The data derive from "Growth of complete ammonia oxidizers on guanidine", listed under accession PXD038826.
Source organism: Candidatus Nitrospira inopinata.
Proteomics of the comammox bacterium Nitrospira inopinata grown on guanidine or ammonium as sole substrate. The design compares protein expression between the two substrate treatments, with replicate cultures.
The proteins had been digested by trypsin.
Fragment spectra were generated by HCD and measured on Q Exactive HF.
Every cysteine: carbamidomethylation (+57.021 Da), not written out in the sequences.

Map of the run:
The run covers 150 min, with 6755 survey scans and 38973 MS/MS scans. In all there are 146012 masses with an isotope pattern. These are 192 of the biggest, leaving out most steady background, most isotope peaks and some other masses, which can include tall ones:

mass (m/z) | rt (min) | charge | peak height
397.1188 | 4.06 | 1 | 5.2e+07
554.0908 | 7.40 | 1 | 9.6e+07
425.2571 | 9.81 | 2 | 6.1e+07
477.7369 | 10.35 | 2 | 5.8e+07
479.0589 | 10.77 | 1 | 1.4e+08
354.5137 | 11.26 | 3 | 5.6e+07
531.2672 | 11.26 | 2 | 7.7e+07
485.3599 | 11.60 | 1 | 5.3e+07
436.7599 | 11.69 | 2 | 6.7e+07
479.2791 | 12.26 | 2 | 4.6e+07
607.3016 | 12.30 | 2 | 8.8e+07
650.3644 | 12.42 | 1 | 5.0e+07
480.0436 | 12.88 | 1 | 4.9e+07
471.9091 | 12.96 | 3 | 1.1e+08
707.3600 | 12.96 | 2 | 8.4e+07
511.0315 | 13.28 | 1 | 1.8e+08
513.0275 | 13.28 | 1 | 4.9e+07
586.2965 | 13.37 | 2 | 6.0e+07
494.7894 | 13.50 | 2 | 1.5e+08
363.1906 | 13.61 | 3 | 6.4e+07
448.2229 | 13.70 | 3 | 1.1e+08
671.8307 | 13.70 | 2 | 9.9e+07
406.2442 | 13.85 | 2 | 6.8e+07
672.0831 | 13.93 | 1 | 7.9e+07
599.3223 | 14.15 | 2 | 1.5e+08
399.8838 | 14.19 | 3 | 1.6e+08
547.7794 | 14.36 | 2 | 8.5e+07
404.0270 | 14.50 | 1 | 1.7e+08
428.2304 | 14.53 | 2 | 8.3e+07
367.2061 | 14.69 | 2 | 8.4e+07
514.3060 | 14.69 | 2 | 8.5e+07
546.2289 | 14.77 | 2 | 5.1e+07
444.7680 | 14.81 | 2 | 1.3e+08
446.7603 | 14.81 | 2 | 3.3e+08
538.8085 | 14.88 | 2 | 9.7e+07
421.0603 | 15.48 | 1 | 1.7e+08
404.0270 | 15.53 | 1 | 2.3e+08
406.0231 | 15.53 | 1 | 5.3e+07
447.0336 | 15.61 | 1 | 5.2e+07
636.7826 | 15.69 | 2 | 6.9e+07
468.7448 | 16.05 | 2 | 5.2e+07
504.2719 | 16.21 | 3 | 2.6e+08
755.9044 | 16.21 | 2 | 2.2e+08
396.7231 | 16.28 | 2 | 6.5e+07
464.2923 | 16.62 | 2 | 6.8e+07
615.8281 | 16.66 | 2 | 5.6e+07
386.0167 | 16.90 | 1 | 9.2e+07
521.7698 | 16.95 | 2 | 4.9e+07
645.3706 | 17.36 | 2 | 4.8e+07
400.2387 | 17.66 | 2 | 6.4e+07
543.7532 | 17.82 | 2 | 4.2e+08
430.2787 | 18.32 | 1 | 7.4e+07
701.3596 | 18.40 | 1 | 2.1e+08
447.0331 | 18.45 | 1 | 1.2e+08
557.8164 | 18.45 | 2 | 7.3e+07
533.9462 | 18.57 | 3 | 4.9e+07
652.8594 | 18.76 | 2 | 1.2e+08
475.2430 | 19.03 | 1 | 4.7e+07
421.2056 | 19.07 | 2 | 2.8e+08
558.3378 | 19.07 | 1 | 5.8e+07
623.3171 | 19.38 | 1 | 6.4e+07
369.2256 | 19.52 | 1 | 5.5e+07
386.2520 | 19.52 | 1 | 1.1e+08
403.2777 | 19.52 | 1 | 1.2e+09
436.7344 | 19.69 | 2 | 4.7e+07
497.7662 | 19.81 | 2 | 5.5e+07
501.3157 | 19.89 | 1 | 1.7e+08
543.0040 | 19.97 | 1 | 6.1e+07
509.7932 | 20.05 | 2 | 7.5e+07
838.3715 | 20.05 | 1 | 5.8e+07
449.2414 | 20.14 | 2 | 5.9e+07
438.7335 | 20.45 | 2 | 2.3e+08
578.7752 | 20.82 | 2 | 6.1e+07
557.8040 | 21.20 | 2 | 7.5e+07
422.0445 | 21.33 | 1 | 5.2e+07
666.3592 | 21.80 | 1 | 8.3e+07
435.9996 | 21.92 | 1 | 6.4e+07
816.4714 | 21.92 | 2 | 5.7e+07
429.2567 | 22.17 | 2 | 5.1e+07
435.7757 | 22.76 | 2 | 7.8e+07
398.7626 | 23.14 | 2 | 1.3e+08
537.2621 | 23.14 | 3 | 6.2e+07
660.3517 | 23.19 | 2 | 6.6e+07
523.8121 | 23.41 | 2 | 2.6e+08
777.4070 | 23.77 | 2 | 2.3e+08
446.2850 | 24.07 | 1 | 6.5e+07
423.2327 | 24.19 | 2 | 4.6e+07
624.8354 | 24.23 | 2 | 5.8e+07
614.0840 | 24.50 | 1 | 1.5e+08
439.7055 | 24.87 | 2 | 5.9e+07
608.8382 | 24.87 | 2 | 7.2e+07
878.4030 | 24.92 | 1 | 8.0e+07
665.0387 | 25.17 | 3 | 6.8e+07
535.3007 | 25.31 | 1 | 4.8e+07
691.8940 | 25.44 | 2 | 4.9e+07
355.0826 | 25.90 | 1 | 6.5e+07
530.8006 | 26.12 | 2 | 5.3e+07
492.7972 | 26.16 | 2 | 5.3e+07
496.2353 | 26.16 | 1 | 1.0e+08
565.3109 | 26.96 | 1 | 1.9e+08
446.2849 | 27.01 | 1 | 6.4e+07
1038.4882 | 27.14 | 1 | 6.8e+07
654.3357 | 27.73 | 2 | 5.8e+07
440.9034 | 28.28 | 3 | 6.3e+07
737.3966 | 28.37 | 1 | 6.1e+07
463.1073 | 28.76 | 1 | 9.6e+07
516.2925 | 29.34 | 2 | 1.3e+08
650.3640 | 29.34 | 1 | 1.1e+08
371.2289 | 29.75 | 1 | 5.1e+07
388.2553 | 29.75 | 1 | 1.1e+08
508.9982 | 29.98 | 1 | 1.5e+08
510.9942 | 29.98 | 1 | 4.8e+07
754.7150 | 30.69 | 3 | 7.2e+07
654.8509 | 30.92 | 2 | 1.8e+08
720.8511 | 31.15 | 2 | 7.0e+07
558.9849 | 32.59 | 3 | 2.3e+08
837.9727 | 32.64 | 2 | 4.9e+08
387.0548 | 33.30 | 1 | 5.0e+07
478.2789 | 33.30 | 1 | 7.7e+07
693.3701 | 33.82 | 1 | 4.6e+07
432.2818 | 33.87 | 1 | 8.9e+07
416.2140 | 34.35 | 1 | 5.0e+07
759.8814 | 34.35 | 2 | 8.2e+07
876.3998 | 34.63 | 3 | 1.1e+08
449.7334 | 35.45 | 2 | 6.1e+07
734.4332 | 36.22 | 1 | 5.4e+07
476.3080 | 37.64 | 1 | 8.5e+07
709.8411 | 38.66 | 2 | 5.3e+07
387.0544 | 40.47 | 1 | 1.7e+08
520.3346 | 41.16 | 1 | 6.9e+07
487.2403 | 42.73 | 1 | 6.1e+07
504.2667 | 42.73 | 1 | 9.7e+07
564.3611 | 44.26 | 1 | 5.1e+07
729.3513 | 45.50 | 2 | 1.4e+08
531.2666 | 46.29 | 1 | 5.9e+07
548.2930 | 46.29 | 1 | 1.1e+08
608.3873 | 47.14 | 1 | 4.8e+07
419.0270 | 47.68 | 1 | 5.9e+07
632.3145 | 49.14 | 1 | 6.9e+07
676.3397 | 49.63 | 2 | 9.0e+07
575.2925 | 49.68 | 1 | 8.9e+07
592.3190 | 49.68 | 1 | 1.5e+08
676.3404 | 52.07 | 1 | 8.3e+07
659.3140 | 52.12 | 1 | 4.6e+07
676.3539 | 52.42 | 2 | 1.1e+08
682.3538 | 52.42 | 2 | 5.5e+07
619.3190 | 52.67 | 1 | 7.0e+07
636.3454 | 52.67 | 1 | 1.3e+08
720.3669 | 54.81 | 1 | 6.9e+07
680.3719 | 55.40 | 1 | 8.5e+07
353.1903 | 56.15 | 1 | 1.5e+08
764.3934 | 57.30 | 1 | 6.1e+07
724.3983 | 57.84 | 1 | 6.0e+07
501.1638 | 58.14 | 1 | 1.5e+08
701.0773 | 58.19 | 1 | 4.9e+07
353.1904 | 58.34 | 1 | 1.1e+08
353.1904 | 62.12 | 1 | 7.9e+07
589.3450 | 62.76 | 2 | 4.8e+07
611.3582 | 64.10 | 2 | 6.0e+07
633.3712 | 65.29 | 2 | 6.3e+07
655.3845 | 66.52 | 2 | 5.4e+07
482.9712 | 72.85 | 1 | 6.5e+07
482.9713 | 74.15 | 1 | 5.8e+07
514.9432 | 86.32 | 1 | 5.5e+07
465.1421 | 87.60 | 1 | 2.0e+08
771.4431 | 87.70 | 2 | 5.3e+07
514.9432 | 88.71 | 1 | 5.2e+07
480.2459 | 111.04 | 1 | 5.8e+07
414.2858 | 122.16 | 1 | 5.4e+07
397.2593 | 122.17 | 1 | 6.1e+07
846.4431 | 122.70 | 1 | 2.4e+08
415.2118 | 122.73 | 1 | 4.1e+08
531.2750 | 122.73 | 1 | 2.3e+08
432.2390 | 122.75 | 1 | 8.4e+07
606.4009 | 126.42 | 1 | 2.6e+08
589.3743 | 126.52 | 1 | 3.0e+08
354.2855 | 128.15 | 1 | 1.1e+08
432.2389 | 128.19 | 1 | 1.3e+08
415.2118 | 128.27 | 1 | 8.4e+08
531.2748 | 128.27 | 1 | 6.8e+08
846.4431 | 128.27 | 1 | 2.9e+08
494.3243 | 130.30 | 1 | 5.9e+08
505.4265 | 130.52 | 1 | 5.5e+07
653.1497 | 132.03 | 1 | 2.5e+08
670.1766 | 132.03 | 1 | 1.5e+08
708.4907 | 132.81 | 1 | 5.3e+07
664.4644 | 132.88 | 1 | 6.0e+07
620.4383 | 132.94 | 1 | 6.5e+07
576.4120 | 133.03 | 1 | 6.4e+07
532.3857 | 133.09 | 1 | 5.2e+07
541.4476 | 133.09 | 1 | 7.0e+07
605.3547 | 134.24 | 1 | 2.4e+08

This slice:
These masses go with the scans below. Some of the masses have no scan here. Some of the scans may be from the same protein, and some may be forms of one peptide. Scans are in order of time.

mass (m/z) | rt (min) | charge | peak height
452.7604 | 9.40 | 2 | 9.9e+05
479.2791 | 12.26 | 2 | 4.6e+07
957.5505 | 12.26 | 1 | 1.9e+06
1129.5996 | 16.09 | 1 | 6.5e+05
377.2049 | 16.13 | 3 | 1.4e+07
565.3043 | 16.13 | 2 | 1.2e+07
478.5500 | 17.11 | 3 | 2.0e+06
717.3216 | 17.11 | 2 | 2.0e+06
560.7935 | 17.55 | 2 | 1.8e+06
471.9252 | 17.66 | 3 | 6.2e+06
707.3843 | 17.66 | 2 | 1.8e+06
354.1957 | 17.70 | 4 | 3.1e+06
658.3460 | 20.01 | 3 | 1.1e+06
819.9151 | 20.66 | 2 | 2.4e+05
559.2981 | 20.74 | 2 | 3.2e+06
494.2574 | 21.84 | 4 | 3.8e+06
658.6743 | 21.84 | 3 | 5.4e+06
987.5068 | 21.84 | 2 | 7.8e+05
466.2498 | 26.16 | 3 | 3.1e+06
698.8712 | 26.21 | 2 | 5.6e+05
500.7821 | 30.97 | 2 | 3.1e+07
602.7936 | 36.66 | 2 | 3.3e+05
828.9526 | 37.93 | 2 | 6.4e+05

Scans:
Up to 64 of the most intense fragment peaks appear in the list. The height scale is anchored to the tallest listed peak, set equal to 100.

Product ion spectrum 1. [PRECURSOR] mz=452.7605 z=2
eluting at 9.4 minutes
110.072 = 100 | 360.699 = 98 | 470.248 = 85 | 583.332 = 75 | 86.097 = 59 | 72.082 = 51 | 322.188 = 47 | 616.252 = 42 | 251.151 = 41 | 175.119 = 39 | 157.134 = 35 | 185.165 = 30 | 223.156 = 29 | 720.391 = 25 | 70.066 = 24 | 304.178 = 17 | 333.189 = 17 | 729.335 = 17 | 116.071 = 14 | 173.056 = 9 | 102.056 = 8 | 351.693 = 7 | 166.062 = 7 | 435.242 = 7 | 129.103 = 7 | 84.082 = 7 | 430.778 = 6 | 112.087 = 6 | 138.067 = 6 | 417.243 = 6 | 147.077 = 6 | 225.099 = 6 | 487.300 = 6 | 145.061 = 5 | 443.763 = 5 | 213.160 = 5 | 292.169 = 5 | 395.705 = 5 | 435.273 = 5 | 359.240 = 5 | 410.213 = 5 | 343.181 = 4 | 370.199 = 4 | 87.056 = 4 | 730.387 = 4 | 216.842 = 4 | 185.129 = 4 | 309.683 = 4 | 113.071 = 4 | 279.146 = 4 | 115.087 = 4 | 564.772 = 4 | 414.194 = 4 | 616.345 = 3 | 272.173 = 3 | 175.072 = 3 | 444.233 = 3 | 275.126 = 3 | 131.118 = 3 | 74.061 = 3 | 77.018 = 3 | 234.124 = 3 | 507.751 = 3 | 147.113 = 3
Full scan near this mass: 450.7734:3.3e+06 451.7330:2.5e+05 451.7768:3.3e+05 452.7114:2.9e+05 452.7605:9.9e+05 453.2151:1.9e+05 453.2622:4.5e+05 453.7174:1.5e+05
Assignments: 175.119 is y1 +R; 333.189 is y3 +SA; 470.248 is y4 +H; 583.332 is y5 +L; 292.169 is y5^2; 720.391 is y6 +H; 360.699 is y6^2; 417.243 is y7^2 +I; 185.129 is b2 +AI; 322.188 is b3 +H; 435.273 is b4 +L; 351.693 is y6-H2O^2; 304.178 is b3-H2O; 157.134 is a2; 223.156 is internal-IH-CO; 225.099 is internal-HS; 251.151 is internal-IH; 86.097 is Imm-L/I; 110.072 is Imm-H; 112.087 is Imm-R-NH3
Rank 1: AIHLHSAR 0.99
Source protein: Nitrogen assimilation regulatory protein NtrX (ntrX, A0A0S4KRX8, Candidatus Nitrospira)

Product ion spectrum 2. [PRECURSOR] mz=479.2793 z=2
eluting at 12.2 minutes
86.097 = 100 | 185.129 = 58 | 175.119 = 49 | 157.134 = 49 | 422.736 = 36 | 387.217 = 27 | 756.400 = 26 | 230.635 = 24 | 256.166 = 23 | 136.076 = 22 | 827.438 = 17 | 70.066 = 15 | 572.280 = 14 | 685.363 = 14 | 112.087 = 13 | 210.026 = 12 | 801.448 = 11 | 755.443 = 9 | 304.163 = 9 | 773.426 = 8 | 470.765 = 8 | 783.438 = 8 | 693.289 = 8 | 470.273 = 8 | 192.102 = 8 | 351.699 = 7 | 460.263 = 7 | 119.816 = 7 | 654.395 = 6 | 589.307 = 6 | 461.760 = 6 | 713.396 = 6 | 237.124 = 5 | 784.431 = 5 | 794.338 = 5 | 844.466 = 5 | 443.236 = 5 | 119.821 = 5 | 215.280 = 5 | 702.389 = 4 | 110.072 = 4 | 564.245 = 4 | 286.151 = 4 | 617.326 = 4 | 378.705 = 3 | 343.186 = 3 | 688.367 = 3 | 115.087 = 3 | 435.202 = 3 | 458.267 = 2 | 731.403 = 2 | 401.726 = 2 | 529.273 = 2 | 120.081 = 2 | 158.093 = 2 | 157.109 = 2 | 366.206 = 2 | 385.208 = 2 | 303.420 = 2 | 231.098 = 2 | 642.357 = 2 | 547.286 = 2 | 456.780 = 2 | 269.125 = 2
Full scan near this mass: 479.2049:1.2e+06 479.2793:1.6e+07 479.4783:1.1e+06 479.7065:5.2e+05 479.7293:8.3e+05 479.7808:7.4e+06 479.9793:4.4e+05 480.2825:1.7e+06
Assignments: 175.119 is y1 +R; 304.163 is y2 +E; 460.263 is y3 +R; 589.307 is y4 +E; 702.389 is y5 +L; 351.699 is y5^2; 773.426 is y6 +A; 387.217 is y6^2; 844.466 is y7 +A; 422.736 is y7^2; 185.129 is b2 +LA; 256.166 is b3 +A; 654.395 is b6 +LER; 783.438 is b7 +E; 157.109 is y1-H2O; 158.093 is y1-NH3; 286.151 is y2-H2O; 443.236 is y3-NH3; 572.280 is y4-NH3; 685.363 is y5-NH3; 343.186 is y5-NH3^2; 756.400 is y6-NH3; 378.705 is y6-NH3^2; 827.438 is y7-NH3; 157.134 is a2; 755.443 is a7; 470.273 is precursor-H2O^2; 470.765 is precursor-NH3^2; 385.208 is internal-AALE; 86.097 is Imm-L/I; 112.087 is Imm-R-NH3
Rank 1: LAALERER 0.99
Source protein: Putative Outer membrane protein, OmpA/MotB family (NITINOP_3176, A0A0S4L0I5, Candidatus Nitrospira)

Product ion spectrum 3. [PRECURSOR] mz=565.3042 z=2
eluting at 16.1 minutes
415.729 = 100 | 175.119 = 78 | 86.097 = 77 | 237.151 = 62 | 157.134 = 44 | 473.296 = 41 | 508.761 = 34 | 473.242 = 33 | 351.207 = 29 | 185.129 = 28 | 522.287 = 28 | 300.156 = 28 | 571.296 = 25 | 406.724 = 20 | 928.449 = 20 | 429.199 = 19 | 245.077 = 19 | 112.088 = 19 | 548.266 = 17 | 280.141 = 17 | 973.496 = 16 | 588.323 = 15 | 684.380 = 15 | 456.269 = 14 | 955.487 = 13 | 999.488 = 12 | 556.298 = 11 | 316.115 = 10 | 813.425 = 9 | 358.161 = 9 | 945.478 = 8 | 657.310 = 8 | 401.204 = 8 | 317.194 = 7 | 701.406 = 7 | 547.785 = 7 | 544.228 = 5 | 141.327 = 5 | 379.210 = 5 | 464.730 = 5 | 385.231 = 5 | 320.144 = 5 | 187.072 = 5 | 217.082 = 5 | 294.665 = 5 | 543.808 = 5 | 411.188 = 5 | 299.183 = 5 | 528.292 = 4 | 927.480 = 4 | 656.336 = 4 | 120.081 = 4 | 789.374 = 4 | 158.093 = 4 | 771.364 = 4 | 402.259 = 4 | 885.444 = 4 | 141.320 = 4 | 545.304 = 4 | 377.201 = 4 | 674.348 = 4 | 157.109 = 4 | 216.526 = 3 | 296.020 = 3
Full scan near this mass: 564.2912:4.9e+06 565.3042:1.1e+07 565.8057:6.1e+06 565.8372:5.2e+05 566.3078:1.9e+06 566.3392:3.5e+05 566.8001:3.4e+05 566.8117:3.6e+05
Assignments: 175.119 is y1 +R; 402.259 is y3 +AR; 473.296 is y4 +A; 588.323 is y5 +D; 294.665 is y5^2; 701.406 is y6 +L; 351.207 is y6^2; 415.729 is y7^2 +E; 945.478 is y8 +D; 473.242 is y8^2; 508.761 is y9^2 +A; 185.129 is b2 +LA; 300.156 is b3 +D; 429.199 is b4 +E; 657.310 is b6 +LD; 955.487 is b9 +AAR; 157.109 is y1-H2O; 158.093 is y1-NH3; 385.231 is y3-NH3; 456.269 is y4-NH3; 571.296 is y5-NH3; 684.380 is y6-NH3; 813.425 is y7-NH3; 406.724 is y7-H2O^2; 928.449 is y8-NH3; 464.730 is y8-NH3^2; 999.488 is y9-NH3; 411.188 is b4-H2O; 157.134 is a2; 401.204 is a4; 556.298 is precursor-H2O^2; 187.072 is internal-AD; 217.082 is internal-DE-CO; 245.077 is internal-DE; 299.183 is internal-AAR; 316.115 is internal-ADE; 358.161 is internal-DEL; 86.097 is Imm-L/I; 112.088 is Imm-R-NH3
Rank 1: LADELDAARR 0.99
Source protein: Putative Outer membrane protein, OmpA/MotB family (NITINOP_3176, A0A0S4L0I5, Candidatus Nitrospira)

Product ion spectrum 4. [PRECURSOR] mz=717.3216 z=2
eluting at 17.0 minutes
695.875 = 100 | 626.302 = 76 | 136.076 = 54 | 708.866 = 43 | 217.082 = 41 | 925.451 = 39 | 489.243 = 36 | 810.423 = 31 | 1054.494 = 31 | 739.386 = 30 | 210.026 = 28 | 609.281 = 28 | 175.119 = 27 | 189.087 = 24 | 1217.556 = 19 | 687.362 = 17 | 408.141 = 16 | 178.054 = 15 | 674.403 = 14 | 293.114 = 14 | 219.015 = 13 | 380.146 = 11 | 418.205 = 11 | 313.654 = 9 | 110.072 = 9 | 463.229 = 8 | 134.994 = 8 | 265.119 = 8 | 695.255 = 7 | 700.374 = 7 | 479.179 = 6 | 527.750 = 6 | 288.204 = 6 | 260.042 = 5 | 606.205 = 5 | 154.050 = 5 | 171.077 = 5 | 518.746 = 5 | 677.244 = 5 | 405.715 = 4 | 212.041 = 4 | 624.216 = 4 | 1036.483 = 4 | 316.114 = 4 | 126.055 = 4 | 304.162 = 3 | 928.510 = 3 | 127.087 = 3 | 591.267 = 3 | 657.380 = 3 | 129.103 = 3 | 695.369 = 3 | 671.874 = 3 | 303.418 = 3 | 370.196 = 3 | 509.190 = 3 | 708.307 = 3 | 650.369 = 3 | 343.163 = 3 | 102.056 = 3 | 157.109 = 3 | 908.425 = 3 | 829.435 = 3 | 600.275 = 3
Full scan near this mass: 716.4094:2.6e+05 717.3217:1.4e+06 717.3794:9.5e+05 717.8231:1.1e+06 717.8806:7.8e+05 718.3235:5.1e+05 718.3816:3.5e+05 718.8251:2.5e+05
Assignments: 175.119 is y1 +R; 304.162 is y2 +E; 418.205 is y3 +N; 489.243 is y4 +A; 626.302 is y5 +H; 739.386 is y6 +I; 370.196 is y6^2; 810.423 is y7 +A; 405.715 is y7^2; 925.451 is y8 +D; 463.229 is y8^2; 1054.494 is y9 +E; 527.750 is y9^2; 1217.556 is y10 +Y; 609.281 is y10^2; 217.082 is b2 +SE; 380.146 is b3 +Y; 509.190 is b4 +E; 624.216 is b5 +D; 695.255 is b6 +A; 157.109 is y1-H2O; 908.425 is y8-NH3; 1036.483 is y9-H2O; 518.746 is y9-H2O^2; 600.275 is y10-H2O^2; 606.205 is b5-H2O; 677.244 is b6-H2O; 189.087 is a2; 265.119 is internal-EY-CO; 293.114 is internal-EY; 316.114 is internal-EDA; 408.141 is internal-YED; 479.179 is internal-YEDA; 102.056 is Imm-E; 110.072 is Imm-H; 136.076 is Imm-Y
Rank 1: SEYEDAIHANER 0.99
Source protein: Metallo-beta-lactamase domain-containing protein (NITINOP_0943, A0A0S4KRY1, Candidatus Nitrospira)

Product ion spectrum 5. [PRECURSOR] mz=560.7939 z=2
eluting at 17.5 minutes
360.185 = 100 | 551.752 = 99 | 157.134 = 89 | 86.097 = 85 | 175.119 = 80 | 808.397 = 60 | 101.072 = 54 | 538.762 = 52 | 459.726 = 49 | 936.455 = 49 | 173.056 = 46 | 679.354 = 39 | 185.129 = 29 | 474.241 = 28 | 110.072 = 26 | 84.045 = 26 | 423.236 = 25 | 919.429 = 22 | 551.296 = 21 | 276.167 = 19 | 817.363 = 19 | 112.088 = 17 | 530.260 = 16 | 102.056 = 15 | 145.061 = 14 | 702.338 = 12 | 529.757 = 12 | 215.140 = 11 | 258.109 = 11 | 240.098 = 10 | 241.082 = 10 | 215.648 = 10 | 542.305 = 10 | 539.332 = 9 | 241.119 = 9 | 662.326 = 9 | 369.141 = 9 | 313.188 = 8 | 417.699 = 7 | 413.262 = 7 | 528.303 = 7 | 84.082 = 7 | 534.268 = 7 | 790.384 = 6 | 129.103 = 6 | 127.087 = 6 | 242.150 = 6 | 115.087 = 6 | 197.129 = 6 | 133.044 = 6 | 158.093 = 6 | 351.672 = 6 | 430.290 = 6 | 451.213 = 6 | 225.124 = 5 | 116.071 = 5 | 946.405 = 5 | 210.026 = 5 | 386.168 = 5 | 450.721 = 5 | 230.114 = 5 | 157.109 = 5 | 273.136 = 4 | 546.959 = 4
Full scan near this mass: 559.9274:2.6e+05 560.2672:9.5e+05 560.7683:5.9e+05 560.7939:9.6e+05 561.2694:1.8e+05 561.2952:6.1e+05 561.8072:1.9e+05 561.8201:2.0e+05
Assignments: 175.119 is y1 +R; 276.167 is y2 +T; 423.236 is y3 +F; 551.296 is y4 +Q; 679.354 is y5 +Q; 808.397 is y6 +E; 936.455 is y7 +Q; 185.129 is b2 +AL; 313.188 is b3 +Q; 157.109 is y1-H2O; 158.093 is y1-NH3; 534.268 is y4-NH3; 662.326 is y5-NH3; 790.384 is y6-H2O; 919.429 is y7-NH3; 459.726 is y7-H2O^2; 157.134 is a2; 230.114 is internal-QE-CO; 240.098 is internal-QE-H2O; 242.150 is internal-LQ; 258.109 is internal-QE; 386.168 is internal-QEQ; 84.045 is Imm-E-H2O; 86.097 is Imm-L/I; 101.072 is Imm-Q; 102.056 is Imm-E; 112.088 is Imm-R-NH3
Rank 1: ALQEQQFTR 0.99
Source protein: Nitrogen assimilation regulatory protein NtrX (ntrX, A0A0S4KRX8, Candidatus Nitrospira)

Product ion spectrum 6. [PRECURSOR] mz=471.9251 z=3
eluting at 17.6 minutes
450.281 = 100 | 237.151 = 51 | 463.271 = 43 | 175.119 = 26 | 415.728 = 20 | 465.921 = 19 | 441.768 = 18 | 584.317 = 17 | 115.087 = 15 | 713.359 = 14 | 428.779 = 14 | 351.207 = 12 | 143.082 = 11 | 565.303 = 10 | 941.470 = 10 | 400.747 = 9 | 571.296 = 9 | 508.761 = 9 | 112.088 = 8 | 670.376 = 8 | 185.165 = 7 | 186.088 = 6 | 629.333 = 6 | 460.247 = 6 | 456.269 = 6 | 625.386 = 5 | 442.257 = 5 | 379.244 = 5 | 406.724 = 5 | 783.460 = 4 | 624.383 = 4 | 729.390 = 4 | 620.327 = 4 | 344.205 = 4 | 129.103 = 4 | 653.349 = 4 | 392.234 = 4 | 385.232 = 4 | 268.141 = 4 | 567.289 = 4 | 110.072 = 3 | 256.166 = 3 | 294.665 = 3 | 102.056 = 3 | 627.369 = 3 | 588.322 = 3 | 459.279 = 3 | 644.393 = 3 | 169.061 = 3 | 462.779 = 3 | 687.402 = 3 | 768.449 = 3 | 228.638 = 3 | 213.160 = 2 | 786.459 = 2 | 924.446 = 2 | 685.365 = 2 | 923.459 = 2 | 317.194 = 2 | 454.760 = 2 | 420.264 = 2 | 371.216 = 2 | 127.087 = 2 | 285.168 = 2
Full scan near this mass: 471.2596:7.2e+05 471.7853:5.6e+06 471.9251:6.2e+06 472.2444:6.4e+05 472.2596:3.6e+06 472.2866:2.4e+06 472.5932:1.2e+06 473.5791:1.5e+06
Against scan 3, the neutral mass is about 284.16 Da heavier. The peaks in common include scan 3's y1, y5, y5^2, y6^2, y7^2 and y9^2. Shifted by that mass: scan 3's b3 to 584.317 (b5 here), b4 to 713.359 (b6 here), b6 to 941.470 (b8 here).
Assignments: 175.119 is y1 +R; 237.151 is y4^2 +AAR; 588.322 is y5 +D; 294.665 is y5^2; 351.207 is y6^2 +L; 415.728 is y7^2 +E; 508.761 is y9^2 +AD; 565.303 is y10^2 +L; 285.168 is b2 +QR; 584.317 is b5 +LAD; 713.359 is b6 +E; 941.470 is b8 +LD; 620.327 is b11^2 +AAR; 385.232 is y3-NH3; 456.269 is y4-NH3; 228.638 is y4-NH3^2; 571.296 is y5-NH3; 406.724 is y7-H2O^2; 268.141 is b2-NH3; 567.289 is b5-NH3; 923.459 is b8-H2O; 924.446 is b8-NH3; 685.365 is a6; 465.921 is precursor-H2O^3; 115.087 is internal-AA-CO; 143.082 is internal-AA; 102.056 is Imm-E; 112.088 is Imm-R-NH3
Rank 1: QRLADELDAARR 0.99
Source protein: Putative Outer membrane protein, OmpA/MotB family (NITINOP_3176, A0A0S4L0I5, Candidatus Nitrospira)

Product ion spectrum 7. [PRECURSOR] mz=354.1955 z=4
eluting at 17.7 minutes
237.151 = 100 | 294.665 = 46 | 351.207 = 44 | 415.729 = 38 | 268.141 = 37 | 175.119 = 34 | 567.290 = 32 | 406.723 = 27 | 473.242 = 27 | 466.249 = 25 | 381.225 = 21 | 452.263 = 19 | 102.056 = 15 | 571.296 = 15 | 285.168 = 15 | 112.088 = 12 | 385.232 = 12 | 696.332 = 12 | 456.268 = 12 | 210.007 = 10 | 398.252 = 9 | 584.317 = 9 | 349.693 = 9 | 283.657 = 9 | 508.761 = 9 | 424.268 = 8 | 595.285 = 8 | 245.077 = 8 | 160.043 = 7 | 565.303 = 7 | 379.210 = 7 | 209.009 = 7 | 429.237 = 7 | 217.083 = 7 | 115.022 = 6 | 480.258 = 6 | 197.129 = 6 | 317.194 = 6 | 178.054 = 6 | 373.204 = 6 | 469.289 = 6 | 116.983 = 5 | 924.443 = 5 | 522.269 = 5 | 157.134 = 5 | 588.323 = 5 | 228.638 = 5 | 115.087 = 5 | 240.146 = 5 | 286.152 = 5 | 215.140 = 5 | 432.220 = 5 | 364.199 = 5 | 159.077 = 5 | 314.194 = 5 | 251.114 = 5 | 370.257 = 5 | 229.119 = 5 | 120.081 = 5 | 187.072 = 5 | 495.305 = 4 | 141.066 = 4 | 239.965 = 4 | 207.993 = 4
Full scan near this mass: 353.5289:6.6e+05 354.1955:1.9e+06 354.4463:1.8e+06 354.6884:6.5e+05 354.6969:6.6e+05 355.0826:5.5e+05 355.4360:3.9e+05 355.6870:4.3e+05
The same neutral mass as scan 6, at another charge and at about the same time. Shared peaks include scan 6's y1, y4^2, y5, y5^2, y6^2, y7^2, y9^2 and y10^2.
Assignments: 175.119 is y1 +R; 237.151 is y4^2 +AAR; 588.323 is y5 +D; 294.665 is y5^2; 351.207 is y6^2 +L; 415.729 is y7^2 +E; 473.242 is y8^2 +D; 508.761 is y9^2 +A; 565.303 is y10^2 +L; 429.237 is y11^3 +R; 285.168 is b2 +QR; 398.252 is b3 +L; 469.289 is b4 +A; 584.317 is b5 +D; 314.194 is y2-NH3; 385.232 is y3-NH3; 456.268 is y4-NH3; 228.638 is y4-NH3^2; 571.296 is y5-NH3; 286.152 is y5-NH3^2; 406.723 is y7-H2O^2; 268.141 is b2-NH3; 381.225 is b3-NH3; 452.263 is b4-NH3; 567.290 is b5-NH3; 283.657 is b5-H2O^2; 696.332 is b6-NH3; 924.443 is b8-NH3; 370.257 is a3; 349.693 is precursor-H2O^4; 159.077 is internal-AD-CO; 187.072 is internal-AD; 217.083 is internal-DE-CO; 229.119 is internal-LD; 245.077 is internal-DE; 102.056 is Imm-E; 112.088 is Imm-R-NH3
Rank 1: QRLADELDAARR 0.99
Source protein: Putative Outer membrane protein, OmpA/MotB family (NITINOP_3176, A0A0S4L0I5, Candidatus Nitrospira)

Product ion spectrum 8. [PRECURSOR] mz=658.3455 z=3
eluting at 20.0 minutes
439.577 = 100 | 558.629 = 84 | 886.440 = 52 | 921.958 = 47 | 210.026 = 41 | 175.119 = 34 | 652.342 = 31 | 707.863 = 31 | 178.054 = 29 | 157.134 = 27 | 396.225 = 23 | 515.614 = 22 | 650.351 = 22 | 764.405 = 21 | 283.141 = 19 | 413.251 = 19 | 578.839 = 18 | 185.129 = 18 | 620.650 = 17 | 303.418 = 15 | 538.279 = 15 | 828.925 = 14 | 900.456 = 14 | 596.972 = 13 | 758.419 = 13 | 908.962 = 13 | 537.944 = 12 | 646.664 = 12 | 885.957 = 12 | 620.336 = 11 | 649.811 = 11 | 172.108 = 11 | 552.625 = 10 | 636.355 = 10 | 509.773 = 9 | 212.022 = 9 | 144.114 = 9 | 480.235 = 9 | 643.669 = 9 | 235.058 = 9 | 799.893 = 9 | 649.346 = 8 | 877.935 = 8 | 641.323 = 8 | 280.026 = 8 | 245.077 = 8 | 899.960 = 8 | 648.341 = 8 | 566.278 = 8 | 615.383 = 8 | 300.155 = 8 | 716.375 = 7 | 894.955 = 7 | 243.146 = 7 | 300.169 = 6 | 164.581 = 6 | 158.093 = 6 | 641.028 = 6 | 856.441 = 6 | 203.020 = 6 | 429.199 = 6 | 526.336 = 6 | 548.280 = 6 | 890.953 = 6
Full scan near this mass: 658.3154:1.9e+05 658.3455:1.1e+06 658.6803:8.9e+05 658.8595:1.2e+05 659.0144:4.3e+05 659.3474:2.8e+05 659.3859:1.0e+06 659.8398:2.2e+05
Against scan 3, the neutral mass is about 843.42 Da heavier. The peaks in common include that scan's b2, b3, b4 and y1. Moved by the same mass, divided by the ion's charge: that scan's y5^2 to 716.375 (y13^2 here), y8^2 to 894.955 (y16^2 here).
Assignments: 175.119 is y1 +R; 620.336 is y6; 509.773 is y9^2 +RQN; 716.375 is y13^2; 558.629 is y15^3 +EL; 894.955 is y16^2 +D; 596.972 is y16^3; 620.650 is y17^3 +A; 185.129 is b2 +LA; 300.155 is b3 +D; 429.199 is b4 +E; 856.441 is b16^2; 899.960 is b17^2 +S; 158.093 is y1-NH3; 650.351 is y12-NH3^2; 707.863 is y13-NH3^2; 764.405 is y14-NH3^2; 828.925 is y15-NH3^2; 886.440 is y16-NH3^2; 921.958 is y17-NH3^2; 890.953 is b17-H2O^2; 157.134 is a2; 652.342 is precursor-H2O^3; 900.456 is b17^2 M+1
Rank 1: LADELDAARRQNGTLSSR 0.90
Source protein: Putative Outer membrane protein, OmpA/MotB family (NITINOP_3176, A0A0S4L0I5, Candidatus Nitrospira)

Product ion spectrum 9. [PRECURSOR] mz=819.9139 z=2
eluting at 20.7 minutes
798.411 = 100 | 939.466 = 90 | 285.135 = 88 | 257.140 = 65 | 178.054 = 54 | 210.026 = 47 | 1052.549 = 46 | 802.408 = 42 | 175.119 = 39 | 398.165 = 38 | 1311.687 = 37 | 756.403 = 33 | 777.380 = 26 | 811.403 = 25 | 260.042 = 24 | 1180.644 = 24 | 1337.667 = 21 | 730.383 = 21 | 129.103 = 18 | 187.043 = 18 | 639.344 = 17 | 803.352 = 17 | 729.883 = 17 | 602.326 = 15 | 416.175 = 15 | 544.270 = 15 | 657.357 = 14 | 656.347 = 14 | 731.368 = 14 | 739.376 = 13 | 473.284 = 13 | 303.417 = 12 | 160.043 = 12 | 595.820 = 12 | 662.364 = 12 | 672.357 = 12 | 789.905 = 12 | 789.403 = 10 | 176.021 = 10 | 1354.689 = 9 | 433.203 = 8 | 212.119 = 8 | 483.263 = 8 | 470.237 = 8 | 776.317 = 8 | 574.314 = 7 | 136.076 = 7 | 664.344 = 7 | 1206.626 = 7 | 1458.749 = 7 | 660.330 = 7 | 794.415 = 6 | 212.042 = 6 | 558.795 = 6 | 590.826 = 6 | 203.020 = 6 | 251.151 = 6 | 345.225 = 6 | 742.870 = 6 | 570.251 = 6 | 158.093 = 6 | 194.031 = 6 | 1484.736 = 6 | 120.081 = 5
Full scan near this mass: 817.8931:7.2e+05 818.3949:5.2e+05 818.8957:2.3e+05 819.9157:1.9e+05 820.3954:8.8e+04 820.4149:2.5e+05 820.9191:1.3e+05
Assignments: none
Rank 1: no confident match

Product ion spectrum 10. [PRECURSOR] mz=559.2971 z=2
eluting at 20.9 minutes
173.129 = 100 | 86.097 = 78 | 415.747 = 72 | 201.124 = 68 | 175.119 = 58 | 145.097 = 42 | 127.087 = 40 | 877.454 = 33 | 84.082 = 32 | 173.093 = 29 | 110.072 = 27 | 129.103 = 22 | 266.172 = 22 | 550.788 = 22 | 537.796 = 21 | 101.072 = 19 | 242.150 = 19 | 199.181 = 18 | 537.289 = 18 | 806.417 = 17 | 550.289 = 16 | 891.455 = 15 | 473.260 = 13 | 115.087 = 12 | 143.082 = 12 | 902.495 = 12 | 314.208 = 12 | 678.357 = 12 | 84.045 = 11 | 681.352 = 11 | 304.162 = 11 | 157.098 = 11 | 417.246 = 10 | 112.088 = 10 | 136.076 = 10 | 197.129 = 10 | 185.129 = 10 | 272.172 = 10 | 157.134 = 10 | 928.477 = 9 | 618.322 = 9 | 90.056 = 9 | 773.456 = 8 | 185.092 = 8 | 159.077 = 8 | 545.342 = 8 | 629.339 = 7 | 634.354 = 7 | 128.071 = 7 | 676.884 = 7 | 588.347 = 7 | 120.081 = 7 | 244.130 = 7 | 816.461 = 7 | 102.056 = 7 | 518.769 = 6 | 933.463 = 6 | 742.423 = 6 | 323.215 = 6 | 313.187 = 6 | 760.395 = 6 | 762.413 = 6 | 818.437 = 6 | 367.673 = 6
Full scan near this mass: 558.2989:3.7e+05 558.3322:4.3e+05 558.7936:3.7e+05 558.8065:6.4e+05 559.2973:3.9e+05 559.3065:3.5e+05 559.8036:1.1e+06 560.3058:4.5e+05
Assignments: 175.119 is y1 +R; 304.162 is y2 +E; 417.246 is y3 +I; 588.347 is y4 +K[Carbamyl]; 816.461 is y6 +DL; 173.093 is b2 +TA; 928.477 is y7-NH3; 145.097 is a2; 550.289 is precursor-H2O^2; 550.788 is precursor-NH3^2; 84.045 is Imm-E-H2O; 86.097 is Imm-L/I; 102.056 is Imm-E; 112.088 is Imm-R-NH3
Rank 1: TAEDLK[Carbamyl]IER 0.65
Source protein: Nitrogen assimilation regulatory protein NtrX (ntrX, A0A0S4KRX8, Candidatus Nitrospira), if the peptide is right

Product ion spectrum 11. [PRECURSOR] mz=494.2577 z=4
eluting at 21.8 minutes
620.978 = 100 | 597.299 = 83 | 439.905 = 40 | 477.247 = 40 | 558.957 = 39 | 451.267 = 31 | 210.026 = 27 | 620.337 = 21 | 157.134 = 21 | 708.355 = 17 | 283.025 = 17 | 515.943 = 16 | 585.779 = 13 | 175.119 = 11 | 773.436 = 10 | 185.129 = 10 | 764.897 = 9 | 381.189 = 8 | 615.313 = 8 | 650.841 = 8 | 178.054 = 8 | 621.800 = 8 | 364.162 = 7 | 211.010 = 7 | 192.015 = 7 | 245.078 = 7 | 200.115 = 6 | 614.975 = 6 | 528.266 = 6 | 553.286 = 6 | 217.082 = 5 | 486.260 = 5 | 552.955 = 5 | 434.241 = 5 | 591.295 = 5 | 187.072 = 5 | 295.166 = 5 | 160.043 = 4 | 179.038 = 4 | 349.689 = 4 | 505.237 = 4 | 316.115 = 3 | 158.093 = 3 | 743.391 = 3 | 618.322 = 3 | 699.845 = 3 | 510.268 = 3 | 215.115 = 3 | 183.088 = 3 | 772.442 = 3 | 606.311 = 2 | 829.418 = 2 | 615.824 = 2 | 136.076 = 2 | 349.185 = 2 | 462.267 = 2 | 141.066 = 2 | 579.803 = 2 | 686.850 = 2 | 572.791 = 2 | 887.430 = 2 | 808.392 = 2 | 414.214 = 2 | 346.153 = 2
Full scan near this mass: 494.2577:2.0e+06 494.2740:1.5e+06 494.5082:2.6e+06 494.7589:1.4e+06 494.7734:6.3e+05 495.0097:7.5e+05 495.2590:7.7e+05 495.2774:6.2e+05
Against scan 8, the neutral mass is about 0.99 Da heavier. The peaks in common include that scan's b2, y1 and y6. Moved by the same mass, divided by the ion's charge: scan 8's y9^2 to 510.268, y15^3 to 558.957, y16^3 to 597.299, y17^3 to 620.978.
Assignments: 175.119 is y1 +R; 349.185 is y3 +SS; 462.267 is y4 +L; 620.337 is y6 +GT; 510.268 is y9^2 +RQN[Deamidated]; 439.905 is y12^3 +AAR; 515.943 is y14^3 +LD; 558.957 is y15^3 +E; 597.299 is y16^3 +D; 620.978 is y17^3 +A; 185.129 is b2 +LA; 158.093 is y1-NH3; 579.803 is y10-NH3^2; 650.841 is y12-NH3^2; 708.355 is y13-NH3^2; 764.897 is y14-NH3^2; 829.418 is y15-NH3^2; 157.134 is a2; 187.072 is internal-AD; 217.082 is internal-DE-CO; 245.078 is internal-DE; 316.115 is internal-ADE; 414.214 is internal-DAAR
Rank 1: LADELDAARRQN[Deamidated]GTLSSR 0.95
Source protein: Putative Outer membrane protein, OmpA/MotB family (NITINOP_3176, A0A0S4L0I5, Candidatus Nitrospira)

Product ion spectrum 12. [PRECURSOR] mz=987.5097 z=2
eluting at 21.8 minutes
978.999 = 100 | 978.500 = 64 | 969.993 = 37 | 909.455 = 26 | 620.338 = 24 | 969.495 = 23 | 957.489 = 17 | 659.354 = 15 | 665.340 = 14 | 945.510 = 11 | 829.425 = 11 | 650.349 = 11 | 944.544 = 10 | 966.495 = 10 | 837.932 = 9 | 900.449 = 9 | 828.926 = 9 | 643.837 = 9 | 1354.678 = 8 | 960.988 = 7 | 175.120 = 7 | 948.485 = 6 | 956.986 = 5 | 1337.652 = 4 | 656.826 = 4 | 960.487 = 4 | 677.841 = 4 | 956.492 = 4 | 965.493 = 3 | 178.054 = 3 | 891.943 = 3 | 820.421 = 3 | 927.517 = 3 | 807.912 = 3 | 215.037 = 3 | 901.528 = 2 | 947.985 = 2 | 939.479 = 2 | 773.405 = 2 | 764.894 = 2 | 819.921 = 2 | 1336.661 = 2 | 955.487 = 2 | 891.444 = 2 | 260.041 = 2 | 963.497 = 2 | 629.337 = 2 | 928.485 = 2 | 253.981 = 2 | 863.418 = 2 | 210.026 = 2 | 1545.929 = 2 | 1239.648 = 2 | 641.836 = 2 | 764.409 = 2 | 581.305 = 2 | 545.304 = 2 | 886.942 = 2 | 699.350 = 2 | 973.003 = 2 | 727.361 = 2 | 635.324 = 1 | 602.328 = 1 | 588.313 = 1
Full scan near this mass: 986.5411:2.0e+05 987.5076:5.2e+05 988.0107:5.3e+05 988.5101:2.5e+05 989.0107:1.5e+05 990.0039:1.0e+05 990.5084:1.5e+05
Against scan 8, the neutral mass is about 0.99 Da heavier. The peaks in common include that scan's y1 and y6. Shifted by that mass, divided by the ion's charge: scan 8's b17^2 to 900.449.
Assignments: 175.120 is y1 +R; 620.338 is y6; 863.418 is y8 +QN[Deamidated]; 588.313 is y10^2 +RR; 659.354 is y12^2 +AA; 773.405 is y14^2 +LD; 837.932 is y15^2 +E; 955.487 is b9; 1239.648 is b11 +RQ; 1354.678 is b12 +N[Deamidated]; 677.841 is b12^2; 900.449 is b17^2; 545.304 is y5-H2O; 602.328 is y6-H2O; 650.349 is y12-H2O^2; 764.409 is y14-H2O^2; 764.894 is y14-NH3^2; 828.926 is y15-H2O^2; 829.425 is y15-NH3^2; 1336.661 is b12-H2O; 1337.652 is b12-NH3; 891.444 is b17-H2O^2; 891.943 is b17-NH3^2; 978.500 is precursor-H2O^2; 978.999 is precursor-NH3^2
Rank 1: LADELDAARRQN[Deamidated]GTLSSR 0.99
Source protein: Putative Outer membrane protein, OmpA/MotB family (NITINOP_3176, A0A0S4L0I5, Candidatus Nitrospira)

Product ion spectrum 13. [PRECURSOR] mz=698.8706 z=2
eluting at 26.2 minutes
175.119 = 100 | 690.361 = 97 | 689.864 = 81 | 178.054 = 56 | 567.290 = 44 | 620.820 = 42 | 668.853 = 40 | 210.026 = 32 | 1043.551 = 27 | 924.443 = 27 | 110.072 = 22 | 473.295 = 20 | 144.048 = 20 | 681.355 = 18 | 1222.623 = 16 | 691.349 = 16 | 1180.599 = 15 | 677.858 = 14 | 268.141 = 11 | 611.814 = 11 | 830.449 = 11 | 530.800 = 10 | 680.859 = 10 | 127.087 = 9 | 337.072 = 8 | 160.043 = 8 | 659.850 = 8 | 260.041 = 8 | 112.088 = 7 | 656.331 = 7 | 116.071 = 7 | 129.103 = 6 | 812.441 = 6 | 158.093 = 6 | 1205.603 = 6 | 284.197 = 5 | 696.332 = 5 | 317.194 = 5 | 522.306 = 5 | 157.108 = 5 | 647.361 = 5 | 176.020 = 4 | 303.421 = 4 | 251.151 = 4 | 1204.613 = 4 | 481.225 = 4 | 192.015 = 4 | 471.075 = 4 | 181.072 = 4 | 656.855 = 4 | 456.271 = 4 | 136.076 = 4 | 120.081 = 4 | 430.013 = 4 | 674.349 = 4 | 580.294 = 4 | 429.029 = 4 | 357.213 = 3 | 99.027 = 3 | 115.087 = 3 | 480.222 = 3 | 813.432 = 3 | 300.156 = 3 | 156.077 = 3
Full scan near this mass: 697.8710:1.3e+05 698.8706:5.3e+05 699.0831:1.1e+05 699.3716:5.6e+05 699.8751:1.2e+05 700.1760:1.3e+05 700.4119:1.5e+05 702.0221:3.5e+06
Against scan 7, this peptide measures about 17.03 Da lighter. Recurring here: that scan's y1. Shifted by that mass: scan 7's b2 to 268.141, b5 to 567.290.
Assignments: 175.119 is y1 +R; 473.295 is y4 +AAR; 830.449 is y7 +ELD; 268.141 is b2 +[Gln->pyro-Glu]-QR; 567.290 is b5 +LAD; 696.332 is b6 +E; 924.443 is b8 +LD; 1222.623 is b11 +AAR; 611.814 is b11^2; 157.108 is y1-H2O; 158.093 is y1-NH3; 456.271 is y4-NH3; 812.441 is y7-H2O; 1204.613 is b11-H2O; 1205.603 is b11-NH3; 689.864 is precursor-H2O^2; 690.361 is precursor-NH3^2; 300.156 is internal-LAD; 112.088 is Imm-R-NH3
Rank 1: [Gln->pyro-Glu]-QRLADELDAARR 0.90
Source protein: Putative Outer membrane protein, OmpA/MotB family (NITINOP_3176, A0A0S4L0I5, Candidatus Nitrospira)

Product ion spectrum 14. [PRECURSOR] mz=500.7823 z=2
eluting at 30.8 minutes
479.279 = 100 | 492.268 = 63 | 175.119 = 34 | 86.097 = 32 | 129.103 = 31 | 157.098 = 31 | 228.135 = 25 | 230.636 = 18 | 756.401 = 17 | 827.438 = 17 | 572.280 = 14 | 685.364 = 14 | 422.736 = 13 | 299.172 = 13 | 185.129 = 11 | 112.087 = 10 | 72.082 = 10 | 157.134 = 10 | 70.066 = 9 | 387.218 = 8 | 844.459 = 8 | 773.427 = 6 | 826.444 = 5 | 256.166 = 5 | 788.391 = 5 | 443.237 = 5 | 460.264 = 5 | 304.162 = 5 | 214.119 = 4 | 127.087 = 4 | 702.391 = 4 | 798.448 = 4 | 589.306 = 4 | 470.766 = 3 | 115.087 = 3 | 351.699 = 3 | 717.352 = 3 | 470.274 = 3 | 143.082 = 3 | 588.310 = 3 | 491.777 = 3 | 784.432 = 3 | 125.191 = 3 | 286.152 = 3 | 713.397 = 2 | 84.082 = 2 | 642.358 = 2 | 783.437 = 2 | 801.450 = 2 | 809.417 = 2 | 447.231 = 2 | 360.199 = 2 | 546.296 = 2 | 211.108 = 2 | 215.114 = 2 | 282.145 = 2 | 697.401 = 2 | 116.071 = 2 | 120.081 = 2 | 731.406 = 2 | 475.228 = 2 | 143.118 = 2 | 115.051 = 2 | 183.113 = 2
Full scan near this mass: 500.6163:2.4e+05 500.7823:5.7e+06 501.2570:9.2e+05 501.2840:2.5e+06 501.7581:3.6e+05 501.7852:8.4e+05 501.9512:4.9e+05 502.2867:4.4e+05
Against scan 2, the neutral mass is about 43.01 Da heavier. Recurring here: that scan's y3, y4, y5, y5^2, y6, y6^2, y7 and y7^2. Moved by the same mass: scan 2's b2 to 228.135, b3 to 299.172, b6 to 697.401, b7 to 826.444.
Assignments: 175.119 is y1 +R; 304.162 is y2 +E; 460.264 is y3 +R; 589.306 is y4 +E; 702.391 is y5 +L; 351.699 is y5^2; 773.427 is y6 +A; 387.218 is y6^2; 844.459 is y7 +A; 422.736 is y7^2; 157.098 is b1 +[Carbamyl]-L; 228.135 is b2 +A; 299.172 is b3 +A; 697.401 is b6 +LER; 826.444 is b7 +E; 286.152 is y2-H2O; 443.237 is y3-NH3; 572.280 is y4-NH3; 685.364 is y5-NH3; 756.401 is y6-NH3; 827.438 is y7-NH3; 809.417 is b7-NH3; 129.103 is a1; 798.448 is a7; 491.777 is precursor-H2O^2; 492.268 is precursor-NH3^2; 115.087 is internal-AA-CO; 143.082 is internal-AA; 157.134 is internal-AL-CO; 185.129 is internal-AL; 256.166 is internal-AAL; 470.274 is internal-ALER; 86.097 is Imm-L/I; 112.087 is Imm-R-NH3
Rank 1: [Carbamyl]-LAALERER 0.85
Source protein: Putative Outer membrane protein, OmpA/MotB family (NITINOP_3176, A0A0S4L0I5, Candidatus Nitrospira)

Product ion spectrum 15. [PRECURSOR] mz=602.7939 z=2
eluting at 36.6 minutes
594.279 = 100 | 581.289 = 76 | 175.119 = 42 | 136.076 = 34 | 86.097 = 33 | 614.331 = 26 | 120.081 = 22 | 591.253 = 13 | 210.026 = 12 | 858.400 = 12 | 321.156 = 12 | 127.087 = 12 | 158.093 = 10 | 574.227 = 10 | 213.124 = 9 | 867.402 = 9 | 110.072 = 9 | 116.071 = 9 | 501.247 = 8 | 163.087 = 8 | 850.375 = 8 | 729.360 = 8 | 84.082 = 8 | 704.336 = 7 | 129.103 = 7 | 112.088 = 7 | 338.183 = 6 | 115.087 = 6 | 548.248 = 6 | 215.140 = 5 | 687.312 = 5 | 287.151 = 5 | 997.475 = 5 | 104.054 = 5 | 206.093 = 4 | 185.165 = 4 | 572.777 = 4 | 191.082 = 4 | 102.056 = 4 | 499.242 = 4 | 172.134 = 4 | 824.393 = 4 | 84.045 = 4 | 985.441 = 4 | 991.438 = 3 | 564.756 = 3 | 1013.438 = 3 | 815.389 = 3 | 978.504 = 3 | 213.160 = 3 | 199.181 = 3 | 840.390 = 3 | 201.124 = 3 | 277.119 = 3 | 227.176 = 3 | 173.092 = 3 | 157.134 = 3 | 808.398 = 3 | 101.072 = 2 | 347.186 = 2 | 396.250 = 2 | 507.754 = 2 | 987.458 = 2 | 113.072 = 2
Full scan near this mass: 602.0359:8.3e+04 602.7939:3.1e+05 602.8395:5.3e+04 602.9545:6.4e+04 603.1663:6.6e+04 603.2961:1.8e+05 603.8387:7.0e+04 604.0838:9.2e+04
Assignments: 175.119 is y1 +R; 338.183 is y2 +Y; 501.247 is y3 +Y; 614.331 is y4 +L; 729.360 is y5 +D; 858.400 is y6 +E; 507.754 is y7^2 +R; 191.082 is b1 +[Carbamyl]-F; 347.186 is b2 +R; 591.253 is b4 +ED; 704.336 is b5 +L; 867.402 is b6 +Y; 158.093 is y1-NH3; 321.156 is y2-NH3; 840.390 is y6-H2O; 997.475 is y7-NH3; 499.242 is y7-NH3^2; 574.227 is b4-NH3; 687.312 is b5-NH3; 850.375 is b6-NH3; 1013.438 is b7-NH3; 163.087 is a1; 594.279 is precursor-NH3^2; 84.045 is Imm-E-H2O; 86.097 is Imm-L/I; 102.056 is Imm-E; 112.088 is Imm-R-NH3; 120.081 is Imm-F; 136.076 is Imm-Y
Rank 1: [Carbamyl]-FREDLYYR 0.90
Source protein: Nitrogen assimilation regulatory protein NtrX (ntrX, A0A0S4KRX8, Candidatus Nitrospira)

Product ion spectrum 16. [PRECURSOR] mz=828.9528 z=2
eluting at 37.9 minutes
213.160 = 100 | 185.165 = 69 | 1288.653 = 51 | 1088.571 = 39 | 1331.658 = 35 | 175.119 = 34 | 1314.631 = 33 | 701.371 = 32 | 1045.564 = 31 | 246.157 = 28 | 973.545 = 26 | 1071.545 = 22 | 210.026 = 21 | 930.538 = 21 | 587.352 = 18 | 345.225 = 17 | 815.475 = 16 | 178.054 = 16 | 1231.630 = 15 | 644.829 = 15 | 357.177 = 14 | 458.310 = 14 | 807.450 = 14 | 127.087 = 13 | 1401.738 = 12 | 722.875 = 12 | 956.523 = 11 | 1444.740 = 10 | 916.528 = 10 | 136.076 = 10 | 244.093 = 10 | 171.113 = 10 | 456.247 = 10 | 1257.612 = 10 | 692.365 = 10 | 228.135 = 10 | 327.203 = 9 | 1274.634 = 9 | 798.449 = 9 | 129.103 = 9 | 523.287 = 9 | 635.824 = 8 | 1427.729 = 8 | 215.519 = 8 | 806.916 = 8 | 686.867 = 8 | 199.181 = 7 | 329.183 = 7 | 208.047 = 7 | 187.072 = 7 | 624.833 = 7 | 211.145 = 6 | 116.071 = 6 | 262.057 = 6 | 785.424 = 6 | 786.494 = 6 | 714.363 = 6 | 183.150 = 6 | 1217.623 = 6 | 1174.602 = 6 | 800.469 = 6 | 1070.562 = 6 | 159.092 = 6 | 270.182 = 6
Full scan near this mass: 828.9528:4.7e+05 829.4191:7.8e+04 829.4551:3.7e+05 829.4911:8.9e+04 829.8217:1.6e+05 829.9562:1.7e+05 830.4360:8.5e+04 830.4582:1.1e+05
Assignments: 175.119 is y1 +R; 246.157 is y2 +A; 345.225 is y3 +V; 458.310 is y4 +L; 1088.571 is y10; 1217.623 is y11 +E; 1274.634 is y12 +G; 1331.658 is y13 +G; 1444.740 is y14 +I; 722.875 is y14^2; 213.160 is b2 +VL; 798.449 is y7-H2O; 956.523 is y9-H2O; 1070.562 is y10-H2O; 1071.545 is y10-NH3; 1257.612 is y12-NH3; 1314.631 is y13-NH3; 714.363 is y14-NH3^2; 185.165 is a2; 171.113 is internal-IG; 187.072 is internal-GE; 228.135 is internal-IGG; 244.093 is internal-EN; 357.177 is internal-IGGE
Rank 1: VLIGGENGTGKE[Carboxy]LVAR 0.25
Source protein: Nitrogen assimilation regulatory protein NtrX (ntrX, A0A0S4KRX8, Candidatus Nitrospira), if the peptide is right

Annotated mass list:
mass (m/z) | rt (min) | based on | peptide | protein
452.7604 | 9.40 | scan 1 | AIHLHSAR | ntrX
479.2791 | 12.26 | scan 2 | LAALERER | Putative Outer membrane protein, OmpA/MotB family (A0A0S4L0I5)
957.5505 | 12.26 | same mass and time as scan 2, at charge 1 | LAALERER | Putative Outer membrane protein, OmpA/MotB family (A0A0S4L0I5)
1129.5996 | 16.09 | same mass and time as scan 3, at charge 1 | LADELDAARR | Putative Outer membrane protein, OmpA/MotB family (A0A0S4L0I5)
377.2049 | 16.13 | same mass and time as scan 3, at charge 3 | LADELDAARR | Putative Outer membrane protein, OmpA/MotB family (A0A0S4L0I5)
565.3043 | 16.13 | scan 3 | LADELDAARR | Putative Outer membrane protein, OmpA/MotB family (A0A0S4L0I5)
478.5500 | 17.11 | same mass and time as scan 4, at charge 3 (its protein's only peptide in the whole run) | SEYEDAIHANER | Metallo-beta-lactamase domain-containing protein (A0A0S4KRY1) (rests on one peptide)
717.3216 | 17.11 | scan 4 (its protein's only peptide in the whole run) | SEYEDAIHANER | Metallo-beta-lactamase domain-containing protein (A0A0S4KRY1) (rests on one peptide)
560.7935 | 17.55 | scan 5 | ALQEQQFTR | ntrX
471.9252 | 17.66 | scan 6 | QRLADELDAARR | Putative Outer membrane protein, OmpA/MotB family (A0A0S4L0I5)
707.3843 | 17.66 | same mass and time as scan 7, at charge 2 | QRLADELDAARR | Putative Outer membrane protein, OmpA/MotB family (A0A0S4L0I5)
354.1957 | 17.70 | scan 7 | QRLADELDAARR | Putative Outer membrane protein, OmpA/MotB family (A0A0S4L0I5)
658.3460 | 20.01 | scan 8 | LADELDAARRQNGTLSSR | Putative Outer membrane protein, OmpA/MotB family (A0A0S4L0I5)
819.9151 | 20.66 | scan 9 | unassigned | -
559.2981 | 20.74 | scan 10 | TAEDLK[Carbamyl]IER (uncertain) | ntrX, if the peptide is right
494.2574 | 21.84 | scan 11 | LADELDAARRQN[Deamidated]GTLSSR | Putative Outer membrane protein, OmpA/MotB family (A0A0S4L0I5)
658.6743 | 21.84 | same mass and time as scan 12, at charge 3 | LADELDAARRQN[Deamidated]GTLSSR | Putative Outer membrane protein, OmpA/MotB family (A0A0S4L0I5)
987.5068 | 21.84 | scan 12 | LADELDAARRQN[Deamidated]GTLSSR | Putative Outer membrane protein, OmpA/MotB family (A0A0S4L0I5)
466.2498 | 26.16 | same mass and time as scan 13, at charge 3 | [Gln->pyro-Glu]-QRLADELDAARR | Putative Outer membrane protein, OmpA/MotB family (A0A0S4L0I5)
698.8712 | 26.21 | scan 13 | [Gln->pyro-Glu]-QRLADELDAARR | Putative Outer membrane protein, OmpA/MotB family (A0A0S4L0I5)
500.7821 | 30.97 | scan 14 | [Carbamyl]-LAALERER | Putative Outer membrane protein, OmpA/MotB family (A0A0S4L0I5)
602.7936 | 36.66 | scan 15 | [Carbamyl]-FREDLYYR | ntrX
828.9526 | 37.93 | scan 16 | VLIGGENGTGKE[Carboxy]LVAR (only a guess) | ntrX, if the peptide is right

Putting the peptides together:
- Scans 1, 5 and 15: 3 peptides of Nitrogen assimilation regulatory protein NtrX (ntrX, A0A0S4KRX8, Candidatus Nitrospira). These scans cover residues 180-187, 255-263 and 293-300 of its 466 residues. Scans 10 and 16 may belong here too.
- Scans 2, 3, 6, 7, 8, 11, 12, 13 and 14: 4 peptides of Putative Outer membrane protein, OmpA/MotB family (NITINOP_3176, A0A0S4L0I5, Candidatus Nitrospira). These scans cover residues 58-85 of its 304 residues.